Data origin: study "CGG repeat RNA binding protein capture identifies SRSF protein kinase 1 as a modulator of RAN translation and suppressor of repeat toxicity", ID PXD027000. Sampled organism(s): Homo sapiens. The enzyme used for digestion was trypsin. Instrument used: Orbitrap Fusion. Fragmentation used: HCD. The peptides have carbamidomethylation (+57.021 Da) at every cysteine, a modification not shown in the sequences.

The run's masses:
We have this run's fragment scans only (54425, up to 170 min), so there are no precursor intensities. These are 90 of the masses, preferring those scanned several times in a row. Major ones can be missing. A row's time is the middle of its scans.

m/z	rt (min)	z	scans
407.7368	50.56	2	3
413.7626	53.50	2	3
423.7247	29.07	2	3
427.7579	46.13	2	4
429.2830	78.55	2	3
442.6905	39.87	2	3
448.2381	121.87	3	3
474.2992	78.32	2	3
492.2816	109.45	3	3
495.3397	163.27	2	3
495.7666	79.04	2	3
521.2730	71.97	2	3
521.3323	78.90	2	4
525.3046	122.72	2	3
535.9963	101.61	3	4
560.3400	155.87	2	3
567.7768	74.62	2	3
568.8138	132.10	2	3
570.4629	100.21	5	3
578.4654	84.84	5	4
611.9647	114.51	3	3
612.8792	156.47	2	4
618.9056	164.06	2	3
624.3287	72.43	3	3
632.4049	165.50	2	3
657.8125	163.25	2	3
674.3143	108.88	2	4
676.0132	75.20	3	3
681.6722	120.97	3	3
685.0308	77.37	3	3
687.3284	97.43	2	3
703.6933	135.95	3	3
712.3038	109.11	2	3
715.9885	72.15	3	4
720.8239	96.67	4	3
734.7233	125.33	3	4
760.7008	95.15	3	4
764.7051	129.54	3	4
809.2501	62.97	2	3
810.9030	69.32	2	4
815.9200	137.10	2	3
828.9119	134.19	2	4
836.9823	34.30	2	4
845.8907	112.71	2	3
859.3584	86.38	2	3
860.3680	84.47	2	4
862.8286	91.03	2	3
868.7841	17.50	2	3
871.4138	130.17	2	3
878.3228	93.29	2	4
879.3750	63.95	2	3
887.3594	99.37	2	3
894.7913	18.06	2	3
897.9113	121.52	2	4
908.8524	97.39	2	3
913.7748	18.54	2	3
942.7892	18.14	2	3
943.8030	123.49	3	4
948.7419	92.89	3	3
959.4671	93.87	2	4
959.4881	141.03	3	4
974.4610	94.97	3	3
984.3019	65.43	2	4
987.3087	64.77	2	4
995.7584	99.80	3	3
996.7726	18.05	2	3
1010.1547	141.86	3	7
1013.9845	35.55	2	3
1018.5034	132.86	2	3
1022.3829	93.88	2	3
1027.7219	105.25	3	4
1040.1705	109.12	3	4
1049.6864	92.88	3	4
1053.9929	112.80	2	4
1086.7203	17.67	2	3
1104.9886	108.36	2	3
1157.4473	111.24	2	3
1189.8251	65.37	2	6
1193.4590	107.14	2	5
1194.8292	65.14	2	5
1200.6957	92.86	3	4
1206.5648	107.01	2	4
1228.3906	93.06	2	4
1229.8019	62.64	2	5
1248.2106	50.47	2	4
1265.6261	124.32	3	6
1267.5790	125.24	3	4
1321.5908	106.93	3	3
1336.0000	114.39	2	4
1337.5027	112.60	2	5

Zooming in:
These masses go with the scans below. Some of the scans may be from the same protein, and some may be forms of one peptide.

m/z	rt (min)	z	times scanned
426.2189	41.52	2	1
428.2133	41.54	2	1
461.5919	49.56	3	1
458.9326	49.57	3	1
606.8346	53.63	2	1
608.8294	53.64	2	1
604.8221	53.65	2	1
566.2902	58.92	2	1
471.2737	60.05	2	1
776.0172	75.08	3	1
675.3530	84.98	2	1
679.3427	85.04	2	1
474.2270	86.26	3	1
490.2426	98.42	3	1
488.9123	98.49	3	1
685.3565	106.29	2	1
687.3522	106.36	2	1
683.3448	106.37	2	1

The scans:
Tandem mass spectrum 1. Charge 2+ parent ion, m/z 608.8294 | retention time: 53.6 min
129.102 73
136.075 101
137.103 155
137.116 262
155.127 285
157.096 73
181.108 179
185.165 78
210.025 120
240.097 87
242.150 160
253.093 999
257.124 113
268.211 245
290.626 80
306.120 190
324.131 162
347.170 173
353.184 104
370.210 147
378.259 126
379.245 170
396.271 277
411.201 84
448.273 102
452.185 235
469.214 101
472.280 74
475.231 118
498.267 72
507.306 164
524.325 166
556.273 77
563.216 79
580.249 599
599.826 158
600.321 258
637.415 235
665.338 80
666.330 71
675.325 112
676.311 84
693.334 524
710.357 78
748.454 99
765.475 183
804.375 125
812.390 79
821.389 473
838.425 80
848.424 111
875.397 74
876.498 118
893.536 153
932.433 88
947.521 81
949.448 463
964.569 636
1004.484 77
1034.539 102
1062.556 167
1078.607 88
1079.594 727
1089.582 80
Likeliest peptide: HDAQQLQQLK(+8)
P(correct): 99%
Other contenders: none in contention
Labelled peaks: y1 (155.127), y2 (268.211), y3 (396.271), y4 (524.325), y5 (637.415), y6 (765.475), y7 (893.536), y8 (964.569), y9 (1079.594), b2 (253.093), b3 (324.131), b4 (452.185), b5 (580.249), b5++ (290.626), b6 (693.334), b6++ (347.170), b7 (821.389), b7++ (411.201), b8 (949.448), b8++ (475.231), y1-H2O (137.116), y3-H2O (378.259), y3-NH3 (379.245), y4-NH3 (507.306), y6-NH3 (748.454), y7-NH3 (876.498), y9-NH3 (1062.556), b3-H2O (306.120), b5-NH3 (563.216), b6-H2O (675.325), b6-NH3 (676.311), b7-NH3 (804.375), b8-NH3 (932.433), a6 (665.338), parent-H2O++ (599.826), parent-NH3++ (600.321), internal QL (242.150), internal QQ (257.124), internal QQL (370.210), internal QQLQ (498.267)

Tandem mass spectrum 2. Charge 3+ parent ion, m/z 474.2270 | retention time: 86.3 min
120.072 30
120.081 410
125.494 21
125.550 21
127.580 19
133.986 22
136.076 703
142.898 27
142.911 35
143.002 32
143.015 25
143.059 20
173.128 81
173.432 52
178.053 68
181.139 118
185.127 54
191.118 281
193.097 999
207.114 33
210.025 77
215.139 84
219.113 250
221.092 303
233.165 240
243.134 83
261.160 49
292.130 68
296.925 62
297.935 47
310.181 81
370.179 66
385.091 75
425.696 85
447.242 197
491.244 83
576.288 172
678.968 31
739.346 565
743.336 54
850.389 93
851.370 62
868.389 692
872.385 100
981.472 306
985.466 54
Likeliest peptide: not identified

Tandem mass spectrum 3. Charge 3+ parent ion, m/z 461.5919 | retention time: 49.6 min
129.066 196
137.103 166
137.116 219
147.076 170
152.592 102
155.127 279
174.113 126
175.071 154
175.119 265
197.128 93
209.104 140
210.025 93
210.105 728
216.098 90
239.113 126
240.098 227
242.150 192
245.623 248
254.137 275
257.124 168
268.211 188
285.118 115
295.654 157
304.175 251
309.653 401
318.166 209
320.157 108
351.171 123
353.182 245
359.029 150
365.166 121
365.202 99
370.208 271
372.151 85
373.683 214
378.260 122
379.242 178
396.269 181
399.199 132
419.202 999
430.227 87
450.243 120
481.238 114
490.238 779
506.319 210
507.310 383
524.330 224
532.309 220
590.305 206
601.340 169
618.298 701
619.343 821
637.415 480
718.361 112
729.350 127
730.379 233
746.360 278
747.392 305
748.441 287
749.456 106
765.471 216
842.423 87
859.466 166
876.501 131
Compared with scan 1, this peptide measures about 166.11 Da heavier. Shared peaks include that scan's y1, y2, y3, y4, y5 and y6. Shifted by that mass, divided by the ion's charge: scan 1's b2 to 419.202 (b3 here), b3 to 490.238 (b4 here), b4 to 618.298 (b5 here), b5 to 746.360 (b6 here), b5++ to 373.683 (b6++ here).
Likeliest peptide: R(+10)HDAQQLQQLK(+8)
P(correct): 99%
Other contenders: none in contention
Labelled peaks: y1 (155.127), y2 (268.211), y3 (396.269), y4 (524.330), y5 (637.415), y6 (765.471), b2 (304.175), b2++ (152.592), b3 (419.202), b3++ (210.105), b4 (490.238), b4++ (245.623), b5 (618.298), b5++ (309.653), b6 (746.360), b6++ (373.683), b7++ (430.227), y1-H2O (137.116), y3-H2O (378.260), y3-NH3 (379.242), y4-H2O (506.319), y4-NH3 (507.310), y6-NH3 (748.441), y7-NH3 (876.501), b6-NH3++ (365.166), b7-NH3 (842.423), a5 (590.305), a6 (718.361), internal QL (242.150), internal QQ (257.124), internal QQL (370.208)

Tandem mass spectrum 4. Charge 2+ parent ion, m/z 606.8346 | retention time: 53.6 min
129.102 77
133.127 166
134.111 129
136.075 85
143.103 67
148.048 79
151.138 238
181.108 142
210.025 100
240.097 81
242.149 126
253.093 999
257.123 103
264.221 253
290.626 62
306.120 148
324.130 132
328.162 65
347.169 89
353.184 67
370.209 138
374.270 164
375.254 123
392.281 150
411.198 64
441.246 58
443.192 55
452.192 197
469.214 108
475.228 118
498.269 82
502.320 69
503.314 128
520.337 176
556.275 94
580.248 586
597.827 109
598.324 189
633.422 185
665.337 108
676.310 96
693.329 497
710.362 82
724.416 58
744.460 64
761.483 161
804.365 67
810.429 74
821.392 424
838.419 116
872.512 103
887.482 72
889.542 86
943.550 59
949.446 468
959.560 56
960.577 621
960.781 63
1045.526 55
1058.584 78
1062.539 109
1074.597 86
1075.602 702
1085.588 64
Against scan 1, this peptide measures about 3.99 Da lighter. Recurring here: scan 1's b5, b5++, b6, b6++, b7, b7++, b8 and b8++. Moved by the same mass: scan 1's y1 to 151.138, y2 to 264.221, y3 to 392.281, y4 to 520.337, y5 to 633.422.
Likeliest peptide: HDAQQLQQLK(+4)
P(correct): 99%
Other contenders: none in contention
Labelled peaks: y1 (151.138), y2 (264.221), y3 (392.281), y4 (520.337), y5 (633.422), y6 (761.483), y7 (889.542), y8 (960.577), y9 (1075.602), b2 (253.093), b3 (324.130), b4 (452.192), b5 (580.248), b5++ (290.626), b6 (693.329), b6++ (347.169), b7 (821.392), b7++ (411.198), b8 (949.446), b8++ (475.228), b9 (1062.539), y1-H2O (133.127), y1-NH3 (134.111), y3-H2O (374.270), y3-NH3 (375.254), y4-NH3 (503.314), y6-NH3 (744.460), y7-NH3 (872.512), y8-NH3 (943.550), y9-NH3 (1058.584), b3-H2O (306.120), b6-NH3 (676.310), b7-NH3 (804.365), a6 (665.337), parent-H2O++ (597.827), parent-NH3++ (598.324), internal QL (242.149), internal QQ (257.123), internal AQQ (328.162), internal QQL (370.209), internal AQQL (441.246), internal DAQQ (443.192), internal QQLQ (498.269)

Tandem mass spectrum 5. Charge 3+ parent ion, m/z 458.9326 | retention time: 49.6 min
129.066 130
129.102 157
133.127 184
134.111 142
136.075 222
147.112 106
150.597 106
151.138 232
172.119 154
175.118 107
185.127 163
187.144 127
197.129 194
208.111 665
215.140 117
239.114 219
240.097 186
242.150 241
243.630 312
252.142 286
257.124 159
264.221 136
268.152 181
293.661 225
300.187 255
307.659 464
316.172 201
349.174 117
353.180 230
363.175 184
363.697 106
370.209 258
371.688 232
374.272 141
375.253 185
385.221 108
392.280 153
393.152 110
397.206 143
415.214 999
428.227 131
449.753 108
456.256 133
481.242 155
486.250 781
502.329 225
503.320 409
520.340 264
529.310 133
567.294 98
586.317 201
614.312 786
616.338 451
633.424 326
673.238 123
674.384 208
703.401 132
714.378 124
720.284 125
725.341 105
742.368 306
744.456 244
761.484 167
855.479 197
Compared with scan 4, the neutral mass is about 162.12 Da heavier. Shared peaks include that scan's y1, y2, y3, y4, y5 and y6. Shifted by that mass, divided by the ion's charge: that scan's b2 to 415.214 (b3 here), b3 to 486.250 (b4 here), b4 to 614.312 (b5 here), b5 to 742.368 (b6 here), b5++ to 371.688 (b6++ here).
Likeliest peptide: R(+6)HDAQQLQQLK(+4)
P(correct): 99%
Other contenders: none in contention
Labelled peaks: y1 (151.138), y2 (264.221), y3 (392.280), y4 (520.340), y5 (633.424), y6 (761.484), b2 (300.187), b2++ (150.597), b3 (415.214), b3++ (208.111), b4 (486.250), b4++ (243.630), b5 (614.312), b5++ (307.659), b6 (742.368), b6++ (371.688), b7++ (428.227), y1-H2O (133.127), y1-NH3 (134.111), y3-H2O (374.272), y3-NH3 (375.253), y4-H2O (502.329), y6-NH3 (744.456), b3-H2O (397.206), b6-NH3 (725.341), b6-NH3++ (363.175), a5 (586.317), a6 (714.378), internal QL (242.150), internal QQ (257.124), internal QQL (370.209)

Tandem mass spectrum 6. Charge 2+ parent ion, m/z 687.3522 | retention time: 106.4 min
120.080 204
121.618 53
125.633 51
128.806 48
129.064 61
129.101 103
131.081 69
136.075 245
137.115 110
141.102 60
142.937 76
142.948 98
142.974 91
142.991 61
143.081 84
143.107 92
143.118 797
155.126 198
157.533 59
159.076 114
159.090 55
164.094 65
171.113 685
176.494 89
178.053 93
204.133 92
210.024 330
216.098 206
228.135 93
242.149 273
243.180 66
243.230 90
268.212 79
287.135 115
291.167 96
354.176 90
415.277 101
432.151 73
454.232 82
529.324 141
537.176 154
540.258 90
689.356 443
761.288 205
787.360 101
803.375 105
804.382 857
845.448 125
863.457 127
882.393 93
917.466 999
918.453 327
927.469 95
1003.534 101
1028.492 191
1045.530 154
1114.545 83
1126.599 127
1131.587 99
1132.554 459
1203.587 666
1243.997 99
Likeliest peptide: AVASQLDCNFLK(+8)
P(correct): 99%
Other contenders: none in contention
Labelled peaks: y1 (155.126), y2 (268.212), y3 (415.277), y4 (529.324), y5 (689.356), y6 (804.382), y7 (917.466), y8 (1045.530), y9 (1132.554), y10 (1203.587), b2 (171.113), b3 (242.149), y1-H2O (137.115), y6-NH3 (787.360), y8-NH3 (1028.492), y9-H2O (1114.545), a2 (143.118), internal AS-CO (131.081), internal AS (159.076), internal SQ (216.098), internal ASQ (287.135), internal DCNF (537.176), immonium F (120.080)

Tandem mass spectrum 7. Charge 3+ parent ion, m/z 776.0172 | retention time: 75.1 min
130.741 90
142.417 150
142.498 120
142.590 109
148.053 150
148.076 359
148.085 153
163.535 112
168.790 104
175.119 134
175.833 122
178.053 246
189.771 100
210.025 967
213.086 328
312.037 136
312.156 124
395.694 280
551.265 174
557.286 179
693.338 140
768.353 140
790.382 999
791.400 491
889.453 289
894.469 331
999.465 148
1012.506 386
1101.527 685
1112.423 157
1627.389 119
Likeliest peptide: EDETK(+8)PEDCIPDVPGNEHAR(+10)
P(correct): 90%
Other contenders: none in contention
Labelled peaks: y6 (693.338), y7 (790.382), y7++ (395.694), y8 (889.453), y10 (1101.527), y10++ (551.265), b9 (1112.423), internal PDV (312.156)

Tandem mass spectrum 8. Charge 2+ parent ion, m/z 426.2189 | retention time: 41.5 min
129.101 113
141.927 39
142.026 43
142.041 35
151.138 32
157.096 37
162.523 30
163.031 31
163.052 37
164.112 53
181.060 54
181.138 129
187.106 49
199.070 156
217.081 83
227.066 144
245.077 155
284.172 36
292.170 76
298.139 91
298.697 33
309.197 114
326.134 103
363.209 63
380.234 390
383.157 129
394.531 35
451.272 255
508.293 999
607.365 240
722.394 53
Likeliest peptide: EDVGAAGAR(+6)
P(correct): 99%
Other contenders: none in contention
Labelled peaks: y1 (181.138), y3 (309.197), y4 (380.234), y5 (451.272), y6 (508.293), y7 (607.365), y8 (722.394), b2 (245.077), y1-NH3 (164.112), y3-NH3 (292.170), y4-NH3 (363.209), b2-H2O (227.066), b3-H2O (326.134), b4-H2O (383.157), a2 (217.081), internal VG-CO (129.101), internal VG (157.096)

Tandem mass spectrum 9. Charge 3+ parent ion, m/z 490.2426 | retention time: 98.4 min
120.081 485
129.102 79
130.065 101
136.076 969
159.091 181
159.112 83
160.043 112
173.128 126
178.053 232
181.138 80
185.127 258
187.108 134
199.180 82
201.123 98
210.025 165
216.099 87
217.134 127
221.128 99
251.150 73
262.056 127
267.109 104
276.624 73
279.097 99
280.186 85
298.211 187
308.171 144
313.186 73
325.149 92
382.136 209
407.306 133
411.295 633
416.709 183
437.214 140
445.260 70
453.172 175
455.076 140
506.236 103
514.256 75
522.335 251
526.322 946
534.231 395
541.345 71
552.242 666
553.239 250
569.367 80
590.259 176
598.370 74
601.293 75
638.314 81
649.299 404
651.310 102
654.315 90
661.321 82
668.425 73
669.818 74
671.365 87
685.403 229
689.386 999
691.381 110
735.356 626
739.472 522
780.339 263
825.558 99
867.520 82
Likeliest peptide: VAHEDPMYDIIR(+10)
P(correct): 99%
Other contenders: none in contention
Labelled peaks: y1 (185.127), y2 (298.211), y3 (411.295), y4 (526.322), y5 (689.386), b3 (308.171), b4 (437.214), b5 (552.242), b5++ (276.624), b6 (649.299), b6++ (325.149), b7 (780.339), b5-H2O (534.231), internal HE (267.109), internal YD (279.097), internal HED (382.136), internal AHED (453.172), immonium Y (136.076)

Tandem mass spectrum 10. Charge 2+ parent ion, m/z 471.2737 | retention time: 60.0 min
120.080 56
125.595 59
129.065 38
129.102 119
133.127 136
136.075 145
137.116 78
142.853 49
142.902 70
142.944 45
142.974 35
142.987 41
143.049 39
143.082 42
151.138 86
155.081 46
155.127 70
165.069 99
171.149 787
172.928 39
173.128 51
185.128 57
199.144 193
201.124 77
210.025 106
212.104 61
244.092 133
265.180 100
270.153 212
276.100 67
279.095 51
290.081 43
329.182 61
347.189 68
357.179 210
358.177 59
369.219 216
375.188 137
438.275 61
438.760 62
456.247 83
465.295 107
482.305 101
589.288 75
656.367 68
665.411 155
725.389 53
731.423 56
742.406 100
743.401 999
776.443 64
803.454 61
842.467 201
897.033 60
Likeliest peptide: VVSSSIVDK(+8)
P(correct): 99%
Other contenders: none in contention
Labelled peaks: y1 (155.127), y2 (270.153), y3 (369.219), y4 (482.305), y6 (656.367), y7 (743.401), y8 (842.467), b2 (199.144), y1-H2O (137.116), y7-H2O (725.389), a2 (171.149), internal SI-CO (173.128), internal SI (201.124), internal SSSI (375.188)

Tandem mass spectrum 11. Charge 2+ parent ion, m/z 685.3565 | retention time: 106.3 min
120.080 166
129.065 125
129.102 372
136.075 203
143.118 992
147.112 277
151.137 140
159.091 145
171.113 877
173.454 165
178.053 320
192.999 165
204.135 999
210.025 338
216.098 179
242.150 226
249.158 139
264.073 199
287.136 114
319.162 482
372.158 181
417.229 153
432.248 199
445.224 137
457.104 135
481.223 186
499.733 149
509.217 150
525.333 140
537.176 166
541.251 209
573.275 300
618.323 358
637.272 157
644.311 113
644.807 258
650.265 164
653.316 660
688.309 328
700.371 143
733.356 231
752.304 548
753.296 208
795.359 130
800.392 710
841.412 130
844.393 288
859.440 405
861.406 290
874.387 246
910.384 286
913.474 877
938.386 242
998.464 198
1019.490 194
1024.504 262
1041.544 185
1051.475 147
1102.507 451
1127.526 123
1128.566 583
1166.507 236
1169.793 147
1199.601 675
Compared with scan 6, the neutral mass is about 3.99 Da lighter. The peaks in common include scan 6's b2 and b3. Moved by the same mass: scan 6's y1 to 151.137, y4 to 525.333, y6 to 800.392, y7 to 913.474, y9 to 1128.566.
Likeliest peptide: AVASQLDCNFLK(+4)
P(correct): 99%
Other contenders: none in contention
Labelled peaks: y1 (151.137), y4 (525.333), y6 (800.392), y7 (913.474), y9 (1128.566), y10 (1199.601), b2 (171.113), b3 (242.150), y8-NH3 (1024.504), a2 (143.118), internal ASQ (287.136), internal DCNF (537.176), immonium F (120.080)

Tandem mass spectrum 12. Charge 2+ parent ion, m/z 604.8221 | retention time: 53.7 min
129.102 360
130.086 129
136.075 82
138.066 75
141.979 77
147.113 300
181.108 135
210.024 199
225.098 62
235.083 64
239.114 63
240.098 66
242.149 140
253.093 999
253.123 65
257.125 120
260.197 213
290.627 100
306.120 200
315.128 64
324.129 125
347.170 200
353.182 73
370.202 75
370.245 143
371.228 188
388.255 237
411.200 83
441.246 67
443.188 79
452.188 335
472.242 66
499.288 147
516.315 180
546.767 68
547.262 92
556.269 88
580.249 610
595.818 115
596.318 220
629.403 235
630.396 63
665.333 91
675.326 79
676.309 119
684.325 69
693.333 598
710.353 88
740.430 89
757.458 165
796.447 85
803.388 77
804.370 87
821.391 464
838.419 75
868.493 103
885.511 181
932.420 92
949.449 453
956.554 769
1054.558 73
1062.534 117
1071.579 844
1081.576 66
Against scan 4, the neutral mass is about 4.03 Da lighter. Recurring here: that scan's b5, b5++, b6, b6++, b7, b7++, b8 and b9. Moved by the same mass: that scan's y1 to 147.113, y2 to 260.197, y3 to 388.255, y4 to 516.315, y5 to 629.403.
Likeliest peptide: HDAQQLQQLK
P(correct): 99%
Other contenders: none in contention
Labelled peaks: y1 (147.113), y2 (260.197), y3 (388.255), y4 (516.315), y5 (629.403), y6 (757.458), y7 (885.511), y8 (956.554), y9 (1071.579), b2 (253.093), b3 (324.129), b4 (452.188), b5 (580.249), b5++ (290.627), b6 (693.333), b6++ (347.170), b7 (821.391), b7++ (411.200), b8 (949.449), b9 (1062.534), y1-H2O (129.102), y1-NH3 (130.086), y3-H2O (370.245), y3-NH3 (371.228), y4-NH3 (499.288), y6-NH3 (740.430), y7-NH3 (868.493), y9-NH3 (1054.558), b2-H2O (235.083), b3-H2O (306.120), b6-H2O (675.326), b6-NH3 (676.309), b7-NH3 (804.370), b8-NH3 (932.420), a2 (225.098), a6 (665.333), parent-H2O++ (595.818), internal QL (242.149), internal QQ (257.125), internal DAQ (315.128), internal AQQL (441.246), internal DAQQ (443.188)

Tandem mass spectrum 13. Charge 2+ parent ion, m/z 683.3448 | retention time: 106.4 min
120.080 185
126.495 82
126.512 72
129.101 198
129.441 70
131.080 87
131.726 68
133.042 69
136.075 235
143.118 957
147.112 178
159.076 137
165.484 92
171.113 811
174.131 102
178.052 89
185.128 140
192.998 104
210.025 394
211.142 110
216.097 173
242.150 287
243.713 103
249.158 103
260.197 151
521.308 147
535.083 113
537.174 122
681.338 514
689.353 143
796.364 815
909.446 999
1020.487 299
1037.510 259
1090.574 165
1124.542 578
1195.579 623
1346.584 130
Against scan 11, this peptide measures about 4.02 Da lighter. Recurring here: that scan's b2 and b3. Moved by the same mass: that scan's y1 to 147.112, y4 to 521.308, y6 to 796.364, y7 to 909.446, y9 to 1124.542.
Likeliest peptide: AVASQLDCNFLK
P(correct): 99%
Other contenders: none in contention
Labelled peaks: y1 (147.112), y2 (260.197), y4 (521.308), y5 (681.338), y6 (796.364), y7 (909.446), y8 (1037.510), y9 (1124.542), y10 (1195.579), b2 (171.113), b3 (242.150), y1-H2O (129.101), y8-NH3 (1020.487), a2 (143.118), internal AS-CO (131.080), internal AS (159.076), internal SQ (216.097), internal DCNF (537.174), immonium F (120.080), immonium C(cam) (133.042)

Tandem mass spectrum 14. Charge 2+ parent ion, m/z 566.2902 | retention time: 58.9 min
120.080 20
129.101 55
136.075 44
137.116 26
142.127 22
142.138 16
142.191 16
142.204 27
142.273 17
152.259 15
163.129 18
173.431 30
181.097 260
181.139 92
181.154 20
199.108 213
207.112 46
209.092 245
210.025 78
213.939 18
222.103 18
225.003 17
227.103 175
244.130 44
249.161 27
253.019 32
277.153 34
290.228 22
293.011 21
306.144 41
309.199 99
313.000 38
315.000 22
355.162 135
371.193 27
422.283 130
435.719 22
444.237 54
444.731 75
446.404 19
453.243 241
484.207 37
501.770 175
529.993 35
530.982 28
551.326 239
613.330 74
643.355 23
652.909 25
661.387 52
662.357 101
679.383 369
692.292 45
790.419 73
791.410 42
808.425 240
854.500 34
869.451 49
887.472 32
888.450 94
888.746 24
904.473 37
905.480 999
Likeliest peptide: EPPEQELQR(+6)
P(correct): 99%
Other contenders: none in contention
Labelled peaks: y1 (181.139), y2 (309.199), y3 (422.283), y4 (551.326), y5 (679.383), y6 (808.425), y7 (905.480), y7++ (453.243), y8++ (501.770), b2 (227.103), y1-H2O (163.129), y5-NH3 (662.357), y6-H2O (790.419), y7-H2O (887.472), y7-NH3 (888.450), y7-H2O++ (444.237), y7-NH3++ (444.731), b2-H2O (209.092), b3-H2O (306.144), b6-H2O (692.292), a2 (199.108), internal PEQ (355.162), internal QEL (371.193), internal PEQE (484.207)

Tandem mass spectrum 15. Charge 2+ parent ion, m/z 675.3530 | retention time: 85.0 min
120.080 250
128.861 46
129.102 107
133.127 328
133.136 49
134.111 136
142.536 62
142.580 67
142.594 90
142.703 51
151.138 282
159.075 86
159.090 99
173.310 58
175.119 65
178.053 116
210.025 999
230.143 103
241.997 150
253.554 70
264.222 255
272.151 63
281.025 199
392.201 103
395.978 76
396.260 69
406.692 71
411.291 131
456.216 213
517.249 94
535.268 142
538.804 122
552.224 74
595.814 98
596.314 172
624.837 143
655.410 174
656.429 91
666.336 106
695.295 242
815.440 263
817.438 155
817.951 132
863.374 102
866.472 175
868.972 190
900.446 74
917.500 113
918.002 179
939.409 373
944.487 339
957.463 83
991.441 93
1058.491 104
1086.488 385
Likeliest peptide: TGDK(+4)ECPFFIK(+4)
P(correct): 99%
Other contenders: none in contention
Labelled peaks: y1 (151.138), y2 (264.222), y3 (411.291), y5 (655.410), y6 (815.440), y7 (944.487), y8++ (538.804), y9++ (596.314), y10++ (624.837), b2 (159.075), b5 (535.268), b6 (695.295), b8 (939.409), b9 (1086.488), y1-H2O (133.127), y1-NH3 (134.111), b5-H2O (517.249), a9 (1058.491), parent-H2O++ (666.336), internal CPFF (552.224), immonium F (120.080)

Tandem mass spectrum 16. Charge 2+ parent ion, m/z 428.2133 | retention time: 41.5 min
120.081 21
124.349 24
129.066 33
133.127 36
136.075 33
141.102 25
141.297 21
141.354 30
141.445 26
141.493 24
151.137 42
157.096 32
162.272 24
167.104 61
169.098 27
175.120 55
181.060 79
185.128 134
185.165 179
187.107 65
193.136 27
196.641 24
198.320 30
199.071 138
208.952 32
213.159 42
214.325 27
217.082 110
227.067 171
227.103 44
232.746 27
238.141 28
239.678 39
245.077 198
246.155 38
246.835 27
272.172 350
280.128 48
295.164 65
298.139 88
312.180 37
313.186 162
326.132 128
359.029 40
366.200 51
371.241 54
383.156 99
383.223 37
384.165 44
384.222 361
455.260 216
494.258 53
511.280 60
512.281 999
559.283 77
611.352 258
Relative to scan 8, the neutral mass is about 3.99 Da heavier. Recurring here: scan 8's b2. Moved by the same mass: that scan's y1 to 185.128, y3 to 313.186, y4 to 384.222, y5 to 455.260, y6 to 512.281.
Likeliest peptide: EDVGAAGAR(+10)
P(correct): 99%
Other contenders: none in contention
Labelled peaks: y1 (185.128), y3 (313.186), y4 (384.222), y5 (455.260), y6 (512.281), y7 (611.352), b2 (245.077), b2-H2O (227.067), b3-H2O (326.132), b4-H2O (383.156), a2 (217.082), internal GA (129.066), internal VG (157.096)

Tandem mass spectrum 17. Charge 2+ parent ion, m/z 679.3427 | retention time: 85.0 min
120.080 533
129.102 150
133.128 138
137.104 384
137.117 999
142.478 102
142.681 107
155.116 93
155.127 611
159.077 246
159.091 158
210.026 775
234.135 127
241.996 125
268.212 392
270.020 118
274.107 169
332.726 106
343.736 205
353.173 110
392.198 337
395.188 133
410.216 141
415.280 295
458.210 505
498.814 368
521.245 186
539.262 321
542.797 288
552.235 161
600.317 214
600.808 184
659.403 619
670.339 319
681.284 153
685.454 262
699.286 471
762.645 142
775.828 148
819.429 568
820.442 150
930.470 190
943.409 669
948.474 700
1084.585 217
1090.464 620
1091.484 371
Against scan 15, this peptide measures about 7.98 Da heavier. Shared peaks include scan 15's b2. Moved by the same mass, divided by the ion's charge: that scan's y8++ to 542.797, y9++ to 600.317.
Likeliest peptide: TGDK(+8)ECPFFIK(+8)
P(correct): 99%
Other contenders: none in contention
Labelled peaks: y1 (155.127), y2 (268.212), y3 (415.280), y5 (659.403), y6 (819.429), y7 (948.474), y8 (1084.585), y8++ (542.797), y9++ (600.317), b2 (159.077), b3 (274.107), b4 (410.216), b5 (539.262), b6 (699.286), b8 (943.409), b9 (1090.464), y1-H2O (137.117), y7-H2O (930.470), b4-H2O (392.198), b5-H2O (521.245), b6-H2O (681.284), parent-H2O++ (670.339), immonium F (120.080)

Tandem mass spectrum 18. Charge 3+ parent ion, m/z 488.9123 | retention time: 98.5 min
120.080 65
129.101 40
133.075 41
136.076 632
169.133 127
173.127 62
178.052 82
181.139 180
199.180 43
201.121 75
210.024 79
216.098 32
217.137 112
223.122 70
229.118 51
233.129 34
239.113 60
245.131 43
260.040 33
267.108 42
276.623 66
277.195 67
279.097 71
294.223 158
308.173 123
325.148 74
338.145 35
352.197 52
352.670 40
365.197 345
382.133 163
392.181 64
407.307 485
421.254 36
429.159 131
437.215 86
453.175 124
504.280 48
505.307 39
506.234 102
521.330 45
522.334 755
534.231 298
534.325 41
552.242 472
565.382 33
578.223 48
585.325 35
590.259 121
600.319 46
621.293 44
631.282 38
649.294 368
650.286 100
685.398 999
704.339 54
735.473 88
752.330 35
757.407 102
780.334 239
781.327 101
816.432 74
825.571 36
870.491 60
Against scan 9, this peptide measures about 3.99 Da lighter. The peaks in common include that scan's b3, b4, b5, b5++, b6, b6++ and b7. Shifted by that mass: scan 9's y1 to 181.139, y2 to 294.223, y3 to 407.307, y4 to 522.334, y5 to 685.398.
Likeliest peptide: VAHEDPMYDIIR(+6)
P(correct): 99%
Other contenders: none in contention
Labelled peaks: y1 (181.139), y2 (294.223), y3 (407.307), y4 (522.334), y5 (685.398), y6 (816.432), b3 (308.173), b4 (437.215), b5 (552.242), b5++ (276.623), b6 (649.294), b6++ (325.148), b7 (780.334), y2-NH3 (277.195), y4-NH3 (505.307), b5-H2O (534.231), b6-H2O (631.282), internal DI-CO (201.121), internal DI (229.118), internal HE-CO (239.113), internal HE (267.108), internal YD (279.097), internal AHE (338.145), internal HED (382.133), internal YDI (392.181), internal AHED (453.175), immonium Y (136.076)

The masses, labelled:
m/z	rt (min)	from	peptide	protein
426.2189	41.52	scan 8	EDVGAAGAR(+6)	RP9
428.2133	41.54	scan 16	EDVGAAGAR(+10)	RP9
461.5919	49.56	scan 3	R(+10)HDAQQLQQLK(+8)	RP9
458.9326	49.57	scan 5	R(+6)HDAQQLQQLK(+4)	RP9
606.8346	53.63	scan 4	HDAQQLQQLK(+4)	RP9
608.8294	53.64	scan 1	HDAQQLQQLK(+8)	RP9
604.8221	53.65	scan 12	HDAQQLQQLK	RP9
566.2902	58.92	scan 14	EPPEQELQR(+6)	RP9
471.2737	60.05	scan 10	VVSSSIVDK(+8)	PSMC6
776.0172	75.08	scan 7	EDETK(+8)PEDCIPDVPGNEHAR(+10)	RP9
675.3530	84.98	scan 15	TGDK(+4)ECPFFIK(+4)	RP9
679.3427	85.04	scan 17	TGDK(+8)ECPFFIK(+8)	RP9
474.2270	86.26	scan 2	unknown	-
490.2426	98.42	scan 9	VAHEDPMYDIIR(+10)	RP9
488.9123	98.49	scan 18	VAHEDPMYDIIR(+6)	RP9
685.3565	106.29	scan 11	AVASQLDCNFLK(+4)	PSMC6
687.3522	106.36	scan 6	AVASQLDCNFLK(+8)	PSMC6
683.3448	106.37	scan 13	AVASQLDCNFLK	PSMC6

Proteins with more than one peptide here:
- Scans 1, 3, 4, 5, 7, 8, 9, 12, 14, 15, 16, 17 and 18: 7 peptides of Retinitis pigmentosa 9 protein (RP9, Q8TA86). These scans cover residues 8-16, 20-28, 36-46, 62-81, 115-125 and 135-146 of its 221 residues.
- Scans 6, 10, 11 and 13: 2 peptides of 26S proteasome regulatory subunit 10B (PSMC6, P62333). These scans cover residues 186-206 of its 389 residues.